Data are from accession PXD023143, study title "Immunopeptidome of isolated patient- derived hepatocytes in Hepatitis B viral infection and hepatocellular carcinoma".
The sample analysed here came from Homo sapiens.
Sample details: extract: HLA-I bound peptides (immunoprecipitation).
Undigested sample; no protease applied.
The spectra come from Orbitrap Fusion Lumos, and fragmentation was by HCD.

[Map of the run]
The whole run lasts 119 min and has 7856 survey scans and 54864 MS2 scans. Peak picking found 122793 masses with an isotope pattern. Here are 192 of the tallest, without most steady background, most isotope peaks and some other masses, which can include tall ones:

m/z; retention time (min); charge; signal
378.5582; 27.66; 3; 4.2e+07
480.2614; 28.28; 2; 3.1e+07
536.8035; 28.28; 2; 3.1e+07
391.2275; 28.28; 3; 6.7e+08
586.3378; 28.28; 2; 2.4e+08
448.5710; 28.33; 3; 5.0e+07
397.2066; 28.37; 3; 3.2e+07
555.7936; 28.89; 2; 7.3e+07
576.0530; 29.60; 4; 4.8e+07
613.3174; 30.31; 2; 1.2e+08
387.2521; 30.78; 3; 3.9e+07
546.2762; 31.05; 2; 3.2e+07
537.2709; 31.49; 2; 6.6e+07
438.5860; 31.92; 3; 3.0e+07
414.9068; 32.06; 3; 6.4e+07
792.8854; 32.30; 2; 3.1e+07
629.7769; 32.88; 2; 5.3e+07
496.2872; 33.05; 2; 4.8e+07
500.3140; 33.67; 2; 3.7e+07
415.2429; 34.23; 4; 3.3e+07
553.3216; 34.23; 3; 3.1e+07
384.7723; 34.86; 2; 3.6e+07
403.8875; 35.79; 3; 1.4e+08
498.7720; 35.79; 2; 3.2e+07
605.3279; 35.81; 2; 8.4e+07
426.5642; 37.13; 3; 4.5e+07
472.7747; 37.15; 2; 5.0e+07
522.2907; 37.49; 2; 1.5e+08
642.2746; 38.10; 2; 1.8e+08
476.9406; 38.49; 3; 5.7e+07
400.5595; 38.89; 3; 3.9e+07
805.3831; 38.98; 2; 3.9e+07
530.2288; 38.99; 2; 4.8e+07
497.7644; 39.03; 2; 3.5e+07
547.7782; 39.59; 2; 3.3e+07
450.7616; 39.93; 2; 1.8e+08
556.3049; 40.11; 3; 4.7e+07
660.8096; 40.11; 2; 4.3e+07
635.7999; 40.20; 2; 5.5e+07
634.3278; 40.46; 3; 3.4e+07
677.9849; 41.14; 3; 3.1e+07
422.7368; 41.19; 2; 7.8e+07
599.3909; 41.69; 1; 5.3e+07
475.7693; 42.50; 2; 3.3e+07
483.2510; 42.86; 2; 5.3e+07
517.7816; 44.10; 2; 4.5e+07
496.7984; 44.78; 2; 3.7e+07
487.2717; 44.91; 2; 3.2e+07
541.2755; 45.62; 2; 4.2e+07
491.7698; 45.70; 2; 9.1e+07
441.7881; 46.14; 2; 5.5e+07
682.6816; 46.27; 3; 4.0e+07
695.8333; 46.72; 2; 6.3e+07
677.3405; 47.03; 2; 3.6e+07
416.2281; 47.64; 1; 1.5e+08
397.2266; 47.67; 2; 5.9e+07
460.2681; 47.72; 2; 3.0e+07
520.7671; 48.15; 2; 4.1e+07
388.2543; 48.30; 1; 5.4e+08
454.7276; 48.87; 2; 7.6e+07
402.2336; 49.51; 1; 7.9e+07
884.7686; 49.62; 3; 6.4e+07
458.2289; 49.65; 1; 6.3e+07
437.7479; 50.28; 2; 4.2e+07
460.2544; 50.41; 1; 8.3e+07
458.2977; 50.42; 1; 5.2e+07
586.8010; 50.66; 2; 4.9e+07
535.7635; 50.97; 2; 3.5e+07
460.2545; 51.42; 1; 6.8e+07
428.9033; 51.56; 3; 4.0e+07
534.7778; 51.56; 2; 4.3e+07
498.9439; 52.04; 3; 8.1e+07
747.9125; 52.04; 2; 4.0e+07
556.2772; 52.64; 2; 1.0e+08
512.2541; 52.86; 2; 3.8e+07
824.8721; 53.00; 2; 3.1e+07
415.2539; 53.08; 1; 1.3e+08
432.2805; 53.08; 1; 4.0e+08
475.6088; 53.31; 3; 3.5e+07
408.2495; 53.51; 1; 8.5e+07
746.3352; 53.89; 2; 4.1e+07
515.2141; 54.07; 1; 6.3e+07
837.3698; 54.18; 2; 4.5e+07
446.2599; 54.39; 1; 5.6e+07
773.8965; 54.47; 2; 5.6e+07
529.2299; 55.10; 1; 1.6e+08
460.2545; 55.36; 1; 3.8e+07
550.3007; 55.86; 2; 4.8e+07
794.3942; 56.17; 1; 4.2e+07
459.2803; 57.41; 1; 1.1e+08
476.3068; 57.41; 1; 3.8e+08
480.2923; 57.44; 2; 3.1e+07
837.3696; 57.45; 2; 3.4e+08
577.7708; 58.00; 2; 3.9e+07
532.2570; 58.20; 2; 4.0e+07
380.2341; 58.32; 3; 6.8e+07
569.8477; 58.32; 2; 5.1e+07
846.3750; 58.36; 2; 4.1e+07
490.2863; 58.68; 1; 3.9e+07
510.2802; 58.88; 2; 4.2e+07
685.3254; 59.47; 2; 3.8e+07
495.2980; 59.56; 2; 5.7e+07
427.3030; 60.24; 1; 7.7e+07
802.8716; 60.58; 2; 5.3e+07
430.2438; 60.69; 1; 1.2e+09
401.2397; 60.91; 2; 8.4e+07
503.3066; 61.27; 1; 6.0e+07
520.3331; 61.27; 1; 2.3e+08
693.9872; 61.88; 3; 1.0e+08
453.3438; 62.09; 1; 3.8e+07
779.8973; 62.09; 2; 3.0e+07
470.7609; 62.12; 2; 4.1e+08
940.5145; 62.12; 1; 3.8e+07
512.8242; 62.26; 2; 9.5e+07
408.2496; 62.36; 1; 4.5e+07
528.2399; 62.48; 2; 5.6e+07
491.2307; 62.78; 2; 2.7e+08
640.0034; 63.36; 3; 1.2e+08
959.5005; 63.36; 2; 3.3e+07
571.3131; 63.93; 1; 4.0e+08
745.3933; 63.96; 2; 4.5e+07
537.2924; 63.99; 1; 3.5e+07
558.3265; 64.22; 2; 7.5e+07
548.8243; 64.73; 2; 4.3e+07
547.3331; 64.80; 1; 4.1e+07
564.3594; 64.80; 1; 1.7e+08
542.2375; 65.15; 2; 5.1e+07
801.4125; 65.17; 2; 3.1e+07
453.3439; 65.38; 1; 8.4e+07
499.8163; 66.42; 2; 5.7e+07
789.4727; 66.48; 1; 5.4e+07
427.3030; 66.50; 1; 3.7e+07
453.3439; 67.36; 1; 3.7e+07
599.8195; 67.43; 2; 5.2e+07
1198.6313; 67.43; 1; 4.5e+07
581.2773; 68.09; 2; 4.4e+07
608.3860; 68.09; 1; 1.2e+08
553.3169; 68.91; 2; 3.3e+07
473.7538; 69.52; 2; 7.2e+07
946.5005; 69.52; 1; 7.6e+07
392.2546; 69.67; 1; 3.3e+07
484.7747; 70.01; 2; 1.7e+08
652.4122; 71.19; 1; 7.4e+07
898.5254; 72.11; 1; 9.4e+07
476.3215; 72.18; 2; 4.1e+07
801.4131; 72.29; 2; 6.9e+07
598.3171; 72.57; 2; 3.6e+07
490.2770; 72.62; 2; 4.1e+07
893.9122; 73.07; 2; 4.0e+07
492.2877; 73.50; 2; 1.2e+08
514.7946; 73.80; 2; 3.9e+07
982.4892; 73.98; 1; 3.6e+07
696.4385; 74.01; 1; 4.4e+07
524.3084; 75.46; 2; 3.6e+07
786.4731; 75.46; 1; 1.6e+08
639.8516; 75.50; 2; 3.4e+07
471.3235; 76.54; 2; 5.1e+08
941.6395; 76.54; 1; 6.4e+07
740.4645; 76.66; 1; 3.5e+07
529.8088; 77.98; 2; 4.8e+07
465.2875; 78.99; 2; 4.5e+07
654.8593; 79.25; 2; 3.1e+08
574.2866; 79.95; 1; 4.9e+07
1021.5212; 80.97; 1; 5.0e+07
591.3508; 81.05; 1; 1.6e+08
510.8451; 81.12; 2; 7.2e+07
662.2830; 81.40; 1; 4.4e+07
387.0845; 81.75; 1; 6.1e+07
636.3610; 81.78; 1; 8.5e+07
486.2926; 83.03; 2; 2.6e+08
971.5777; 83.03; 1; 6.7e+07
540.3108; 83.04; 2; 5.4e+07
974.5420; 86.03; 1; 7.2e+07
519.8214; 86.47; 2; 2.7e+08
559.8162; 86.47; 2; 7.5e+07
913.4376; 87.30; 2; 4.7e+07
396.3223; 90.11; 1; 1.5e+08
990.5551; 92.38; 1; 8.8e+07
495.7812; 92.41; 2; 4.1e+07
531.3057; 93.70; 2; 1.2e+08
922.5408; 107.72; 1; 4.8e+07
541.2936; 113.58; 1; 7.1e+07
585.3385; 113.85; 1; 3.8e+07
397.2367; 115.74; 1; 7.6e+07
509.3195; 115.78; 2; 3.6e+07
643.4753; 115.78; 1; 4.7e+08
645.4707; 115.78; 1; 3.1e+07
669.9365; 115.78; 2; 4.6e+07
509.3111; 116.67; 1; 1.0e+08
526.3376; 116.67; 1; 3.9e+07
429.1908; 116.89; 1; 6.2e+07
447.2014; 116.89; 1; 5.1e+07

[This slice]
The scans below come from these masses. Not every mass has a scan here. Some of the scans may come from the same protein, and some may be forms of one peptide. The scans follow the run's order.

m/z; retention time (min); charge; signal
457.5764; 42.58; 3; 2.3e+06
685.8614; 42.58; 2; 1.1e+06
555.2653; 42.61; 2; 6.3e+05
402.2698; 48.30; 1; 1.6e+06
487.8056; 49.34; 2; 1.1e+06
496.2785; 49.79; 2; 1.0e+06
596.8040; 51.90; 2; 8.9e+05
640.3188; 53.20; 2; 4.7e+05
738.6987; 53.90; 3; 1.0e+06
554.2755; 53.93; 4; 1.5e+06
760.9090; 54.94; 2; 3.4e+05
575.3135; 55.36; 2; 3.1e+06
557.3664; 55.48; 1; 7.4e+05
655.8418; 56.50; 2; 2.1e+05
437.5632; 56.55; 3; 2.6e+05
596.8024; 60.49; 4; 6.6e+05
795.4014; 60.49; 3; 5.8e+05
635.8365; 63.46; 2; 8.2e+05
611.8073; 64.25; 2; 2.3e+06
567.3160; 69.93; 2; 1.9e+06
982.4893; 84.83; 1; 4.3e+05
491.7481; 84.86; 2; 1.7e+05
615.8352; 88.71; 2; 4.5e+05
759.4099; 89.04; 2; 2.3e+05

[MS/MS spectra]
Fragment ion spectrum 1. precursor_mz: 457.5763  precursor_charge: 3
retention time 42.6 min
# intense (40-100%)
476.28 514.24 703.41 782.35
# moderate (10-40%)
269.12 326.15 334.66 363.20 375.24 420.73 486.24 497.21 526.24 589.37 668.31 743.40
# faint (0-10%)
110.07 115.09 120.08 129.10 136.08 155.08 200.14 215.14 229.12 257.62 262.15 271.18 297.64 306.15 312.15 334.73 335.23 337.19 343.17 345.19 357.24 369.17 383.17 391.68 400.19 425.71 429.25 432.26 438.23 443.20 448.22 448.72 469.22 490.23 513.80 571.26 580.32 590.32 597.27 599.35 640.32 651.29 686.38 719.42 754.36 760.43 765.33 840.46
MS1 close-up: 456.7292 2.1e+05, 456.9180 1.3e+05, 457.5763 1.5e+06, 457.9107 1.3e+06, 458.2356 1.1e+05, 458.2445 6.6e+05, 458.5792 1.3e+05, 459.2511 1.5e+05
Hits:
1. ADRGNPGNITSRL	0.99
Fragment assignments:
476.28: y4
514.24: b5
782.35: b8
703.41: y6
589.37: y5
375.24: y3
668.31: b7
334.66: b7^2
497.21: b5-NH3
326.15: b3-NH3
743.40: y7-NH3
269.12: internal-GNP
420.73: y8-NH3^2
486.24: a5
760.43: y7
686.38: y6-NH3
391.68: b8^2
383.17: b4-NH3
754.36: a8
306.15: b6^2
765.33: b8-NH3
429.25: y8^2
297.64: b6-NH3^2
155.08: internal-PG
271.18: y2-NH3
448.22: b9^2
400.19: b4
490.23: b10-NH3^2
443.20: internal-DRGN
651.29: b7-NH3
640.32: a7
840.46: y8-NH3
343.17: b3
345.19: internal-TSR
257.62: b5^2
215.14: internal-IT

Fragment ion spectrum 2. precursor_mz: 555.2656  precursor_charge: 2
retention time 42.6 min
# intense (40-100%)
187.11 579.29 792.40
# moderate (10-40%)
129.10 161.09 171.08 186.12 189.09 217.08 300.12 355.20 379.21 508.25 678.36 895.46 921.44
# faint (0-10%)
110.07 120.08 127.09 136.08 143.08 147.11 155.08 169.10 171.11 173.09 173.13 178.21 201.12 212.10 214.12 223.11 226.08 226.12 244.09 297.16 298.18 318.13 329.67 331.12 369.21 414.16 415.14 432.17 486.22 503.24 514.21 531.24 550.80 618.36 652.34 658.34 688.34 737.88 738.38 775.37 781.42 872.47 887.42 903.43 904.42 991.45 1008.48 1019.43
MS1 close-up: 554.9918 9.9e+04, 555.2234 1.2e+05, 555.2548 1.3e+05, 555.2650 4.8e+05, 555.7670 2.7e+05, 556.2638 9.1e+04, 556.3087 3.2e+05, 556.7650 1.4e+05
Hits:
1. TSENVAERFG	0.99
Fragment assignments:
579.29: y5
792.40: y7
921.44: y8
678.36: y6
508.25: y4
189.09: b2
161.09: a2
171.08: b2-H2O
186.12: internal-NV-CO
300.12: b3-H2O
379.21: y3
217.08: internal-SE
1008.48: y9
432.17: b4
904.42: y8-NH3
120.08: imm. F
244.09: internal-EN
903.43: y8-H2O
531.24: b5
415.14: b4-NH3
214.12: internal-NV
331.12: internal-SEN
226.08: internal-EN-H2O
887.42: b8
318.13: b3
503.24: a5
223.11: y2
991.45: y9-NH3
514.21: b5-NH3
775.37: y7-NH3
171.11: internal-VA
414.16: b4-H2O

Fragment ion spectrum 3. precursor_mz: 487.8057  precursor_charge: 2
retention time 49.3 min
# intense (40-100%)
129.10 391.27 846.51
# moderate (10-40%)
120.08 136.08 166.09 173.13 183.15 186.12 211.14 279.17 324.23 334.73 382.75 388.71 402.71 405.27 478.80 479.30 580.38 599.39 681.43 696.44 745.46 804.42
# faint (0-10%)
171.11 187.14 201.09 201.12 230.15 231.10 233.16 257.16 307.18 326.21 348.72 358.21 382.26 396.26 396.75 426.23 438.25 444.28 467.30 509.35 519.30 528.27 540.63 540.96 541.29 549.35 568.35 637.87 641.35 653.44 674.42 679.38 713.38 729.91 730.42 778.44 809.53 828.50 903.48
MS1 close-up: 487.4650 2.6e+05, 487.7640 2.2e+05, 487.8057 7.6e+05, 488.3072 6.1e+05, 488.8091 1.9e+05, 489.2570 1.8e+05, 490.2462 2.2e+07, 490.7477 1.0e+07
Hits:
1. KTAGKPILF	0.99
Fragment assignments:
846.51: y8
745.46: y7
120.08: imm. F
279.17: y2
696.44: b7
166.09: y1
405.27: b8^2
479.30: precursor-NH3^2
478.80: precursor-H2O^2
324.23: internal-PIL
809.53: b8
674.42: y6
358.21: b4
230.15: b2
396.26: b8-H2O^2
348.72: b7^2
828.50: y8-H2O
396.75: b8-NH3^2
257.16: internal-AGK

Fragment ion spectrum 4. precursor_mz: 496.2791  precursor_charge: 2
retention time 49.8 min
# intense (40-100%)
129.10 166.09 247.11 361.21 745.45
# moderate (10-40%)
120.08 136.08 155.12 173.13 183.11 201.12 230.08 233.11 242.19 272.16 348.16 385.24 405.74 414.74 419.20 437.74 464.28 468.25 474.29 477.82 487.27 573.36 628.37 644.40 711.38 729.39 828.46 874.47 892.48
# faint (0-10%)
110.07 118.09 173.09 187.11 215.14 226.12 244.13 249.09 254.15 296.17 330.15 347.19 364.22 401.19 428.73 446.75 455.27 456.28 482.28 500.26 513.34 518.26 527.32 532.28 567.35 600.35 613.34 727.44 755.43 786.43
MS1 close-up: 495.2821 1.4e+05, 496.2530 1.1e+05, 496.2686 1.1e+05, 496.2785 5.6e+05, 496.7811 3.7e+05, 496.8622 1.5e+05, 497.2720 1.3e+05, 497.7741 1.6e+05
Hits:
1. VM[+15.9949]TAVLKDV	0.99
Fragment assignments:
745.45: y7
247.11: b2
361.21: y3
474.29: y4
272.16: internal-TAV
437.74: b8^2
242.19: internal-LK
644.40: y6
573.36: y5
892.48: y8
233.11: y2
419.20: b4
385.24: internal-TAVL
487.27: precursor-H2O^2
414.74: y8-CH4SO^2
183.11: b2-CH4SO
348.16: b3
464.28: precursor-CH4SO^2
874.47: b8
428.73: b8-H2O^2
401.19: b4-H2O
727.44: y7-H2O
249.09: internal-M[+15.9949]T
456.28: y4-H2O
173.09: internal-TA
500.26: b5-H2O
446.75: y8^2
518.26: b5
330.15: b3-H2O
118.09: y1
567.35: b6-CH4SO
244.13: internal-KD
613.34: b6-H2O
254.15: internal-TAV-H2O
364.22: y7-H2O^2

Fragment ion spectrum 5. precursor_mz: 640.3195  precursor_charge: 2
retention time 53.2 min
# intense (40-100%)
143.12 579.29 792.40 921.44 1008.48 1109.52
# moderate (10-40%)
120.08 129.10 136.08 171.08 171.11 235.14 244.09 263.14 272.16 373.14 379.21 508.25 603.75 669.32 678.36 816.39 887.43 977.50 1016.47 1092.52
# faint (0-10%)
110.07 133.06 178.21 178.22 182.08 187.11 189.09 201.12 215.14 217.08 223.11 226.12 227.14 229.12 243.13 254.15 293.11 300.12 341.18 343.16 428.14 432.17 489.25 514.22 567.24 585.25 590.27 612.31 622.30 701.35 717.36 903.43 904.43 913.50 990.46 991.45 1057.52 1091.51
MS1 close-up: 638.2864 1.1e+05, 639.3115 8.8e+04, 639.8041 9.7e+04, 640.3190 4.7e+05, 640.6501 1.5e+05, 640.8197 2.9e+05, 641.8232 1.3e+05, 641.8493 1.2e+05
Against scan 2, this peptide measures about 170.11 Da heavier. Recurring here: scan 2's y2, y3, y4, y5, y6, y7, y8 and y9. Shifted by that mass: that scan's b5 to 701.35 (b7 here), b8 to 1057.52 (b10 here).
Hits:
1. GITSENVAERFG	0.99
Fragment assignments:
579.29: y5
792.40: y7
1008.48: y9
1109.52: y10
143.12: a2
921.44: y8
678.36: y6
171.11: b2
508.25: y4
379.21: y3
244.09: internal-EN
171.08: internal-TS-H2O
272.16: b3
120.08: imm. F
189.09: internal-TS
215.14: internal-IT
343.16: internal-ENV
341.18: b4-H2O
1057.52: b10
223.11: y2
254.15: b3-H2O
701.35: b7
990.46: y9-H2O
1091.51: y10-H2O
217.08: internal-SE
991.45: y9-NH3
903.43: y8-H2O
585.25: b6-NH3
432.17: internal-TSEN

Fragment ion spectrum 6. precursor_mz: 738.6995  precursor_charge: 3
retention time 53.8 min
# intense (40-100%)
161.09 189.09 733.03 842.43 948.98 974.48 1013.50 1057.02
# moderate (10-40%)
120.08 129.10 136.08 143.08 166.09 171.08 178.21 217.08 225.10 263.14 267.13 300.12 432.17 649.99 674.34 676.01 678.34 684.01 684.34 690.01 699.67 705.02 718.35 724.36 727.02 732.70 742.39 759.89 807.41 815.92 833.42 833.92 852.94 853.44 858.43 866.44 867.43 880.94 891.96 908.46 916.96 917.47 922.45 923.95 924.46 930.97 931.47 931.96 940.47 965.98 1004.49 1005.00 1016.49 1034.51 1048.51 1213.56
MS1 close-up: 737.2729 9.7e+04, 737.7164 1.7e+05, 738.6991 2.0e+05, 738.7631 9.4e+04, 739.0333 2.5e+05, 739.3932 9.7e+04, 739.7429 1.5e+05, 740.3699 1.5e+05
Hits:
1. TSENVAERFGISREKQDTF	0.99
Fragment assignments:
1013.50: y17^2
948.98: y16^2
842.43: y14^2
974.48: b17^2
1057.02: y18^2
733.03: precursor-NH3^3
161.09: a2
189.09: b2
171.08: b2-H2O
891.96: y15^2
732.70: precursor-H2O^3
1005.00: y17-NH3^2
120.08: imm. F
853.44: b15^2 isotope
1004.49: y17-H2O^2
705.02: y18^3
940.47: y16-NH3^2
852.94: b15^2
300.12: b3-H2O
917.47: b16^2 isotope
166.09: y1
724.36: b13^2
833.92: y14-H2O^2 isotope
267.13: y2
908.46: b16-NH3^2
217.08: internal-SE
742.39: y12^2
916.96: b16^2
676.01: y17^3
432.17: b4
1048.51: y18-NH3^2
833.42: y14-H2O^2

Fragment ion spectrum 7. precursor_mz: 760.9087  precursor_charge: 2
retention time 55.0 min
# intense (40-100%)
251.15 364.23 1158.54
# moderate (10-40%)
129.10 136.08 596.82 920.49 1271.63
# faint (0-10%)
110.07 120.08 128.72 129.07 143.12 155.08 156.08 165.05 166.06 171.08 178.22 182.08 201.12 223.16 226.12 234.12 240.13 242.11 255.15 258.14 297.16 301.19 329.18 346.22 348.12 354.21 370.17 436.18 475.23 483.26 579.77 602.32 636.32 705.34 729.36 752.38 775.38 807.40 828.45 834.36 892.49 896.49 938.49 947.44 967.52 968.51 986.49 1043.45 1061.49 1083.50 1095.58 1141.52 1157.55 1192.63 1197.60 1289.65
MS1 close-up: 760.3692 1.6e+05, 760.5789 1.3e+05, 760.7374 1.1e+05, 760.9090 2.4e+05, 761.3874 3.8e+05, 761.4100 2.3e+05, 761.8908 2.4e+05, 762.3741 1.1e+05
Hits:
1. LSGAPQASAADVVVVH	0.90
Fragment assignments:
596.82: y12^2
1192.63: y12
156.08: y1
967.52: y10
240.13: b3-H2O
896.49: y9
110.07: imm. H
255.15: y2
301.19: a4
258.14: b3
354.21: y3
201.12: b2
1095.58: y11
329.18: b4

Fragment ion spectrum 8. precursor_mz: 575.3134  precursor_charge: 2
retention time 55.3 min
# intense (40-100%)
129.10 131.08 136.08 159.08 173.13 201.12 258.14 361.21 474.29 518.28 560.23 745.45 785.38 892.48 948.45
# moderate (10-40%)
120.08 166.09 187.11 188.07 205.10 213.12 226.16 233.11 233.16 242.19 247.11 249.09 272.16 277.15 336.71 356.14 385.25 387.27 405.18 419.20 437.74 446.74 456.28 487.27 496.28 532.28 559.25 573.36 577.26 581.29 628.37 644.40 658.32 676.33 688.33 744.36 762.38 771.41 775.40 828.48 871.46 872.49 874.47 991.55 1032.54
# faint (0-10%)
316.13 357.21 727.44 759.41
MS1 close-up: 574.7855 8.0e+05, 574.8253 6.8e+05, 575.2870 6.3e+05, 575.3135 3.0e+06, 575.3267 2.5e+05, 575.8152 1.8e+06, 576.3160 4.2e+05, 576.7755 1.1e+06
Relative to scan 4, this peptide measures about 158.07 Da heavier. Shared peaks include scan 4's y2, y3, y4, y5, y6, y7, y8 and y8^2. Shifted by that mass: that scan's b2 to 405.18 (b4 here), b4 to 577.26 (b6 here), b5 to 676.33 (b7 here), b8 to 1032.54 (b10 here).
Hits:
1. SAVM[+15.9949]TAVLKDV	0.99
Fragment assignments:
892.48: y8
361.21: y3
745.45: y7
159.08: b2
258.14: b3
474.29: y4
131.08: a2
644.40: y6
233.11: y2
437.74: y8-H2O^2
242.19: internal-LK
573.36: y5
874.47: y8-H2O
991.55: y9
419.20: internal-AVM[+15.9949]T
405.18: b4
559.25: b6-H2O
828.48: y8-CH4SO
496.28: y9^2
487.27: y9-H2O^2
577.26: b6
658.32: b7-H2O
247.11: internal-VM[+15.9949]
272.16: internal-TAV
676.33: b7
249.09: internal-M[+15.9949]T
1032.54: b10
446.74: y8^2
771.41: b8-H2O
456.28: y4-H2O
385.25: internal-TAVL
357.21: internal-LKD
727.44: y7-H2O
Probably co-isolated: TVYPKPEEW [z=2] - b2 201.12, y1 205.10, y4 560.23, y5 688.33, y6 785.38, y7 948.45

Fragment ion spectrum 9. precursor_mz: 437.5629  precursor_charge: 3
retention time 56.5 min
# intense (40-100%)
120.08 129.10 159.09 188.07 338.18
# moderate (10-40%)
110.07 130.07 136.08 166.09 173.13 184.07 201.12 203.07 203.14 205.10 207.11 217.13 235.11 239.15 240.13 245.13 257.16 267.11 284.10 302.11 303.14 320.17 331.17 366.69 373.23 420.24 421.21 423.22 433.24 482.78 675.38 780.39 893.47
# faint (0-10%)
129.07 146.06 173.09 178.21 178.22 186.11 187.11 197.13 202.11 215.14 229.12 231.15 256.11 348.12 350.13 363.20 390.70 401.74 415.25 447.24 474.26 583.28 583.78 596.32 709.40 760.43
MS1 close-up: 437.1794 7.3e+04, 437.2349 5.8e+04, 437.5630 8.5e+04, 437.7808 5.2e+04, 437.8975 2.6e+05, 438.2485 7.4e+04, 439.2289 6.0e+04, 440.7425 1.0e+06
Hits:
1. KSFSKSDLVNW	0.90
Fragment assignments:
120.08: imm. F
159.09: imm. W
205.10: y1
780.39: b7
302.11: y2-NH3
893.47: b8
447.24: b8^2
583.78: y10-NH3^2 isotope
583.28: y10-NH3^2
390.70: b7^2
363.20: b3

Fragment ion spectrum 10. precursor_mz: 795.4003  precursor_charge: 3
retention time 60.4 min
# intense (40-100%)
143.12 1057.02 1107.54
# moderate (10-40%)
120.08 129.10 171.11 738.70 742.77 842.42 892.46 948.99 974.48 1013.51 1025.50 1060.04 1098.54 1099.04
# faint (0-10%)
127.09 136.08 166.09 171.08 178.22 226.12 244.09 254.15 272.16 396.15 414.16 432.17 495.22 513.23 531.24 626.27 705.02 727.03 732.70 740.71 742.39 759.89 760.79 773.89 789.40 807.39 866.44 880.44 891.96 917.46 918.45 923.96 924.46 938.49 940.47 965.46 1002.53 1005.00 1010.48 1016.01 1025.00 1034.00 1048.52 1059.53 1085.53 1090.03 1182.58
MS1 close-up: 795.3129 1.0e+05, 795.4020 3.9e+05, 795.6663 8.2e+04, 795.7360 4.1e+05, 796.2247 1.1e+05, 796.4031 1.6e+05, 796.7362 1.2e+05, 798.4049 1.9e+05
Compared with scan 6, the neutral mass is about 170.10 Da heavier. Recurring here: that scan's y1, y12^2, y14^2, y15^2, y16^2, y17^2, y18^2 and y18^3. Shifted by that mass, divided by the ion's charge: that scan's b17^2 to 1059.53 (b19^2 here).
Hits:
1. GITSENVAERFGISREKQDTF	0.99
Fragment assignments:
1107.54: y19^2
143.12: a2
1057.02: y18^2
948.99: y16^2
738.70: y19^3
1013.51: y17^2
1099.04: y19-NH3^2
171.11: b2
842.42: y14^2
1060.04: b19^2 isotope
1098.54: y19-H2O^2
120.08: imm. F
892.46: y15^2 isotope
432.17: internal-TSEN
272.16: b3
789.40: precursor-H2O^3
891.96: y15^2
1059.53: b19^2
940.47: y16-NH3^2
705.02: y18^3
1005.00: y17-NH3^2
1010.48: y8
166.09: y1
254.15: b3-H2O
742.39: y12^2
244.09: internal-EN

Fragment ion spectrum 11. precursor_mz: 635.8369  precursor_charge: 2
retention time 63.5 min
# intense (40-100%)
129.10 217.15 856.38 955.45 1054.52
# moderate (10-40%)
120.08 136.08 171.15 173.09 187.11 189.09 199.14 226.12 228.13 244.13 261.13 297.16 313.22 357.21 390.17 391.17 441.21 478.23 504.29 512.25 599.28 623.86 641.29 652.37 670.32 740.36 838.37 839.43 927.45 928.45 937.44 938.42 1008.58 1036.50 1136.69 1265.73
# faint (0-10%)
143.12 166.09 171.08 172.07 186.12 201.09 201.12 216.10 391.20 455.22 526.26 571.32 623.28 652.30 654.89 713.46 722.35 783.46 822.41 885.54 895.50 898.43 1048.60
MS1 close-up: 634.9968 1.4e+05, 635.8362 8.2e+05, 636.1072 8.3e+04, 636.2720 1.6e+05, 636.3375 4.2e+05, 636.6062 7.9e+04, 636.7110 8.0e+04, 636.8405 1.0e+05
Hits:
1. SGAPQASAADVVVV	0.99
Fragment assignments:
955.45: b11
856.38: b10
217.15: y2
1054.52: b12
937.44: b11-H2O
226.12: internal-GAP
512.25: b6
297.16: internal-APQ
670.32: b8
928.45: a11 isotope
1036.50: b12-H2O
838.37: b10-H2O
927.45: a11
199.14: y2-H2O
938.42: b11-NH3
441.21: b5
599.28: b7
526.26: internal-PQASAA
652.30: b8-H2O
455.22: internal-PQASA
216.10: b3

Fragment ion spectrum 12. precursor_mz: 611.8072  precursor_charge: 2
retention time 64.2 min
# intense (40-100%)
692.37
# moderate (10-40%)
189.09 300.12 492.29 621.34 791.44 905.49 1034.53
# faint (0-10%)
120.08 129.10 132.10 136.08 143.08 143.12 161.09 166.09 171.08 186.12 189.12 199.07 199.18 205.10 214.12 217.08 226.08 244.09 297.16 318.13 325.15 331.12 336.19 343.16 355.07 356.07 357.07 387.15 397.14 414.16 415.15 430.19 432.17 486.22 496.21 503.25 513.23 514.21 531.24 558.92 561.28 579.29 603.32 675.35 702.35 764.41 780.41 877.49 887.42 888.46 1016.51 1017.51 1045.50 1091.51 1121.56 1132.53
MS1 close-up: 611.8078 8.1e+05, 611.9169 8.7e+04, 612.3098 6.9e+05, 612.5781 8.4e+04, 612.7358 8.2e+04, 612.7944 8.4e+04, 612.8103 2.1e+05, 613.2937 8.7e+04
Compared with scan 2, the neutral mass is about 113.08 Da heavier. Shared peaks include that scan's b2, b3, b4, b5 and b8. Moved by the same mass: scan 2's y2 to 336.19 (y3 here), y3 to 492.29 (y4 here), y4 to 621.34 (y5 here), y5 to 692.37 (y6 here), y6 to 791.44 (y7 here).
Hits:
1. TSENVAERFGI	0.99
Fragment assignments:
692.37: y6
905.49: y8
791.44: y7
621.34: y5
1034.53: y9
189.09: b2
300.12: b3-H2O
492.29: y4
161.09: a2
432.17: b4
171.08: b2-H2O
531.24: b5
120.08: imm. F
244.09: internal-EN
887.42: b8
1121.56: y10
1017.51: y9-NH3
331.12: internal-SEN
1016.51: y9-H2O
888.46: y8-NH3
514.21: b5-NH3
189.12: y2
503.25: a5
415.15: b4-NH3
186.12: internal-NV-CO
226.08: internal-EN-H2O
217.08: internal-SE
325.15: internal-ENV-H2O
414.16: b4-H2O
1091.51: b10
318.13: b3
205.10: internal-FG
199.07: internal-SE-H2O
513.23: b5-H2O
132.10: y1
214.12: internal-NV
343.16: internal-ENV
603.32: y5-H2O
561.28: y10^2
430.19: internal-SENV
336.19: y3
675.35: y6-NH3

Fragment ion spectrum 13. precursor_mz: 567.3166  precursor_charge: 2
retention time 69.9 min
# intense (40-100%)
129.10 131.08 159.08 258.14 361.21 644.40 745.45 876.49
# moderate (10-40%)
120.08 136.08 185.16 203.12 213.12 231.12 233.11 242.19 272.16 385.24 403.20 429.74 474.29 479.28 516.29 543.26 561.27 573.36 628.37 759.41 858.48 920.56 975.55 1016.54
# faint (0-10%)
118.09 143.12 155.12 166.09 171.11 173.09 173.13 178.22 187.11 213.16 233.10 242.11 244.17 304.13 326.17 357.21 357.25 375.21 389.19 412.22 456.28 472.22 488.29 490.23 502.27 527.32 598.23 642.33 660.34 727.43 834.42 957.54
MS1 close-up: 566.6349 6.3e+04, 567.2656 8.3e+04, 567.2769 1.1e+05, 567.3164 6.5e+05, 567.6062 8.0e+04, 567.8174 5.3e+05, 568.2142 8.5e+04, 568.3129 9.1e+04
Against scan 8, the neutral mass is about 15.99 Da lighter. The peaks in common include scan 8's b2, b3, y2, y3, y4, y5, y6 and y7. Shifted by that mass: that scan's b4 to 389.19, b6 to 561.27, b7 to 660.34, b10 to 1016.54, y8 to 876.49.
Hits:
1. SAVMTAVLKDV	0.99
Fragment assignments:
258.14: b3
876.49: y8
745.45: y7
159.08: b2
361.21: y3
131.08: a2
644.40: y6
474.29: y4
242.19: internal-LK
573.36: y5
975.55: y9
858.48: y8-H2O
203.12: internal-VM-CO
272.16: internal-TAV
233.11: y2
403.20: internal-AVMT
543.26: b6-H2O
385.24: internal-TAVL
479.28: y9-H2O^2
185.16: internal-VL-CO
1016.54: b10
429.74: y8-H2O^2
561.27: b6
231.12: internal-VM
118.09: y1
642.33: b7-H2O
472.22: b5-H2O
957.54: y9-H2O
456.28: y4-H2O
357.21: internal-LKD
171.11: internal-AV
143.12: internal-AV-CO
389.19: b4
173.09: internal-TA
727.43: y7-H2O
660.34: b7
490.23: b5
233.10: internal-MT
304.13: internal-MTA
213.16: internal-VL

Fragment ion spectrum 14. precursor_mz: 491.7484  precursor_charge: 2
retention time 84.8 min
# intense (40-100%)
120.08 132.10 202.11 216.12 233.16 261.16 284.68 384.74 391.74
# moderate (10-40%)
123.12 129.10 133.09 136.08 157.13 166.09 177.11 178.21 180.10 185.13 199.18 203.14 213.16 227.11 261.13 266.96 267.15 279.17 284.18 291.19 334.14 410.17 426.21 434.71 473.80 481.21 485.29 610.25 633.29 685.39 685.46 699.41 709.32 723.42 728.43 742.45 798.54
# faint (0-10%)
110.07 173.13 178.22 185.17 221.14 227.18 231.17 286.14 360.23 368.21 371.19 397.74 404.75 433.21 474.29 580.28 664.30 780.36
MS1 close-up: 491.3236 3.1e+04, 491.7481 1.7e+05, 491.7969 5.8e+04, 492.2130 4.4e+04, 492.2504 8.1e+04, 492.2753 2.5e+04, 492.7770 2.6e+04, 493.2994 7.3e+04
Hits:
1. FFDAVEAAL	0.99
Fragment assignments:
132.10: y1
120.08: imm. F
203.14: y2
410.17: b3
709.32: b6
481.21: b4
267.15: a2
334.14: internal-FDA
185.13: y2-H2O
780.36: b7
580.28: b5
286.14: internal-DAV
433.21: internal-FDAV
371.19: internal-AVEA

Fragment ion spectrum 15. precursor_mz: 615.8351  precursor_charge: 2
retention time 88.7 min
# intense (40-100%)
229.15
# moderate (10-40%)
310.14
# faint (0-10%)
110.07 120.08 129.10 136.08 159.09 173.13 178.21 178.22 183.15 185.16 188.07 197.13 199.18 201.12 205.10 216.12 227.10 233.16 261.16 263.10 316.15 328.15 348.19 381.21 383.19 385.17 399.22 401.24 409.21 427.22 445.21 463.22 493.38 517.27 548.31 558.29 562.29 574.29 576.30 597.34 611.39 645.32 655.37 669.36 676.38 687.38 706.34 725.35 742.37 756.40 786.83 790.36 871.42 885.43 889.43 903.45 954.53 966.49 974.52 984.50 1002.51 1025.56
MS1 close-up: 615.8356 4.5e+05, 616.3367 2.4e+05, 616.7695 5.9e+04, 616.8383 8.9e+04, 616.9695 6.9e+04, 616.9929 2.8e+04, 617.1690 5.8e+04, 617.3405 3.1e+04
Hits:
1. FLSDIPETVPL	0.99
Fragment assignments:
229.15: y2
310.14: internal-PET-H2O
463.22: b4
427.22: internal-PETV
233.16: a2
120.08: imm. F
548.31: a5
261.16: b2
328.15: internal-PET
576.30: b5
316.15: internal-LSD
227.10: internal-PE
655.37: y6
1002.51: b9
885.43: b8-H2O
903.45: b8
984.50: b9-H2O
558.29: b5-H2O
197.13: internal-VP
974.52: a9
348.19: b3
173.13: internal-LS-CO
201.12: internal-LS
445.21: b4-H2O

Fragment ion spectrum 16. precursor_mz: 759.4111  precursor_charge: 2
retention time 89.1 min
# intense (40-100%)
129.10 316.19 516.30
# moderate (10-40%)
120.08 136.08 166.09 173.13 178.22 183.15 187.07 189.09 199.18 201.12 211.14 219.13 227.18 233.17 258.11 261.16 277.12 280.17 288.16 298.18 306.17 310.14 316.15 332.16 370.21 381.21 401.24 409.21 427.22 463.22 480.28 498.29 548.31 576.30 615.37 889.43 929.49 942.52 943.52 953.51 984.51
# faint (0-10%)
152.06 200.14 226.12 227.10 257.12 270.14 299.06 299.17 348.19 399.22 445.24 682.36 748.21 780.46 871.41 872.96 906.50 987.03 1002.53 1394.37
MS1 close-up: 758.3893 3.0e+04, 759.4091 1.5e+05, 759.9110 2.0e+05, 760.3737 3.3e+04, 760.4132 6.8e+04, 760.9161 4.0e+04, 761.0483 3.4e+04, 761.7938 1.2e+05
Relative to scan 15, this peptide measures about 287.15 Da heavier. The peaks in common include that scan's b2, b3, b4 and b5. Moved by the same mass: that scan's y2 to 516.30 (y5 here), y6 to 942.52 (y9 here).
Hits:
1. FLSDIPETVPLSTV	0.99
Fragment assignments:
516.30: y5
463.22: b4
233.17: a2
120.08: imm. F
261.16: b2
298.18: internal-TVP
576.30: b5
548.31: a5
219.13: y2
288.16: y3-H2O
280.17: internal-TVP-H2O
984.51: b9-H2O
316.15: internal-LSD
943.52: y9 isotope
306.17: y3
201.12: y2-H2O
942.52: y9
427.22: internal-PETV
615.37: y6
498.29: y5-H2O
401.24: y4-H2O
399.22: internal-PLST
348.19: b3

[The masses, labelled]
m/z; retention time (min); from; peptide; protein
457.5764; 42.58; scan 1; ADRGNPGNITSRL; ACAA1
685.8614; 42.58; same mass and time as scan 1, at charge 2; ADRGNPGNITSRL; ACAA1
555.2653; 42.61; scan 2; TSENVAERFG; ACAA1
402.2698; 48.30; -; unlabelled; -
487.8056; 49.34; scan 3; KTAGKPILF; CERT1
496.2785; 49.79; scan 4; VM[+15.9949]TAVLKDV; ACAA1
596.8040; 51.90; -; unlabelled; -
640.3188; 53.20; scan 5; GITSENVAERFG; ACAA1
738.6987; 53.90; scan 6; TSENVAERFGISREKQDTF; ACAA1
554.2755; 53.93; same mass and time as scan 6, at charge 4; TSENVAERFGISREKQDTF; ACAA1
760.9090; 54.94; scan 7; LSGAPQASAADVVVVH; ACAA1
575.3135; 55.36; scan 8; SAVM[+15.9949]TAVLKDV; ACAA1
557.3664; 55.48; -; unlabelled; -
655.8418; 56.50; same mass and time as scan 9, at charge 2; KSFSKSDLVNW; NRDC
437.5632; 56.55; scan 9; KSFSKSDLVNW; NRDC
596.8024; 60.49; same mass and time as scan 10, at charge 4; GITSENVAERFGISREKQDTF; ACAA1
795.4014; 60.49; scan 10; GITSENVAERFGISREKQDTF; ACAA1
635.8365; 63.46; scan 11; SGAPQASAADVVVV; ACAA1
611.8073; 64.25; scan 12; TSENVAERFGI; ACAA1
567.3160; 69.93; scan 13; SAVMTAVLKDV; ACAA1
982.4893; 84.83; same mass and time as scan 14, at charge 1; FFDAVEAAL; CERT1
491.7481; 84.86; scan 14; FFDAVEAAL; CERT1
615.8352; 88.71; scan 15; FLSDIPETVPL; ACAA1
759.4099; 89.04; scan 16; FLSDIPETVPLSTV; ACAA1

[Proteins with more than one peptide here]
- Scans 1, 2, 4, 5, 6, 7, 8, 10, 11, 12, 13, 15 and 16: 12 peptides of 3-ketoacyl-CoA thiolase, peroxisomal (ACAA1, P09110). These scans cover residues 27-42, 66-76, 106-119, 156-168 and 182-202 of its 424 residues.
- Scans 3 and 14: 2 peptides of Ceramide transfer protein (CERT1, Q9Y5P4). These scans cover residues 322-330 and 616-624 of its 624 residues.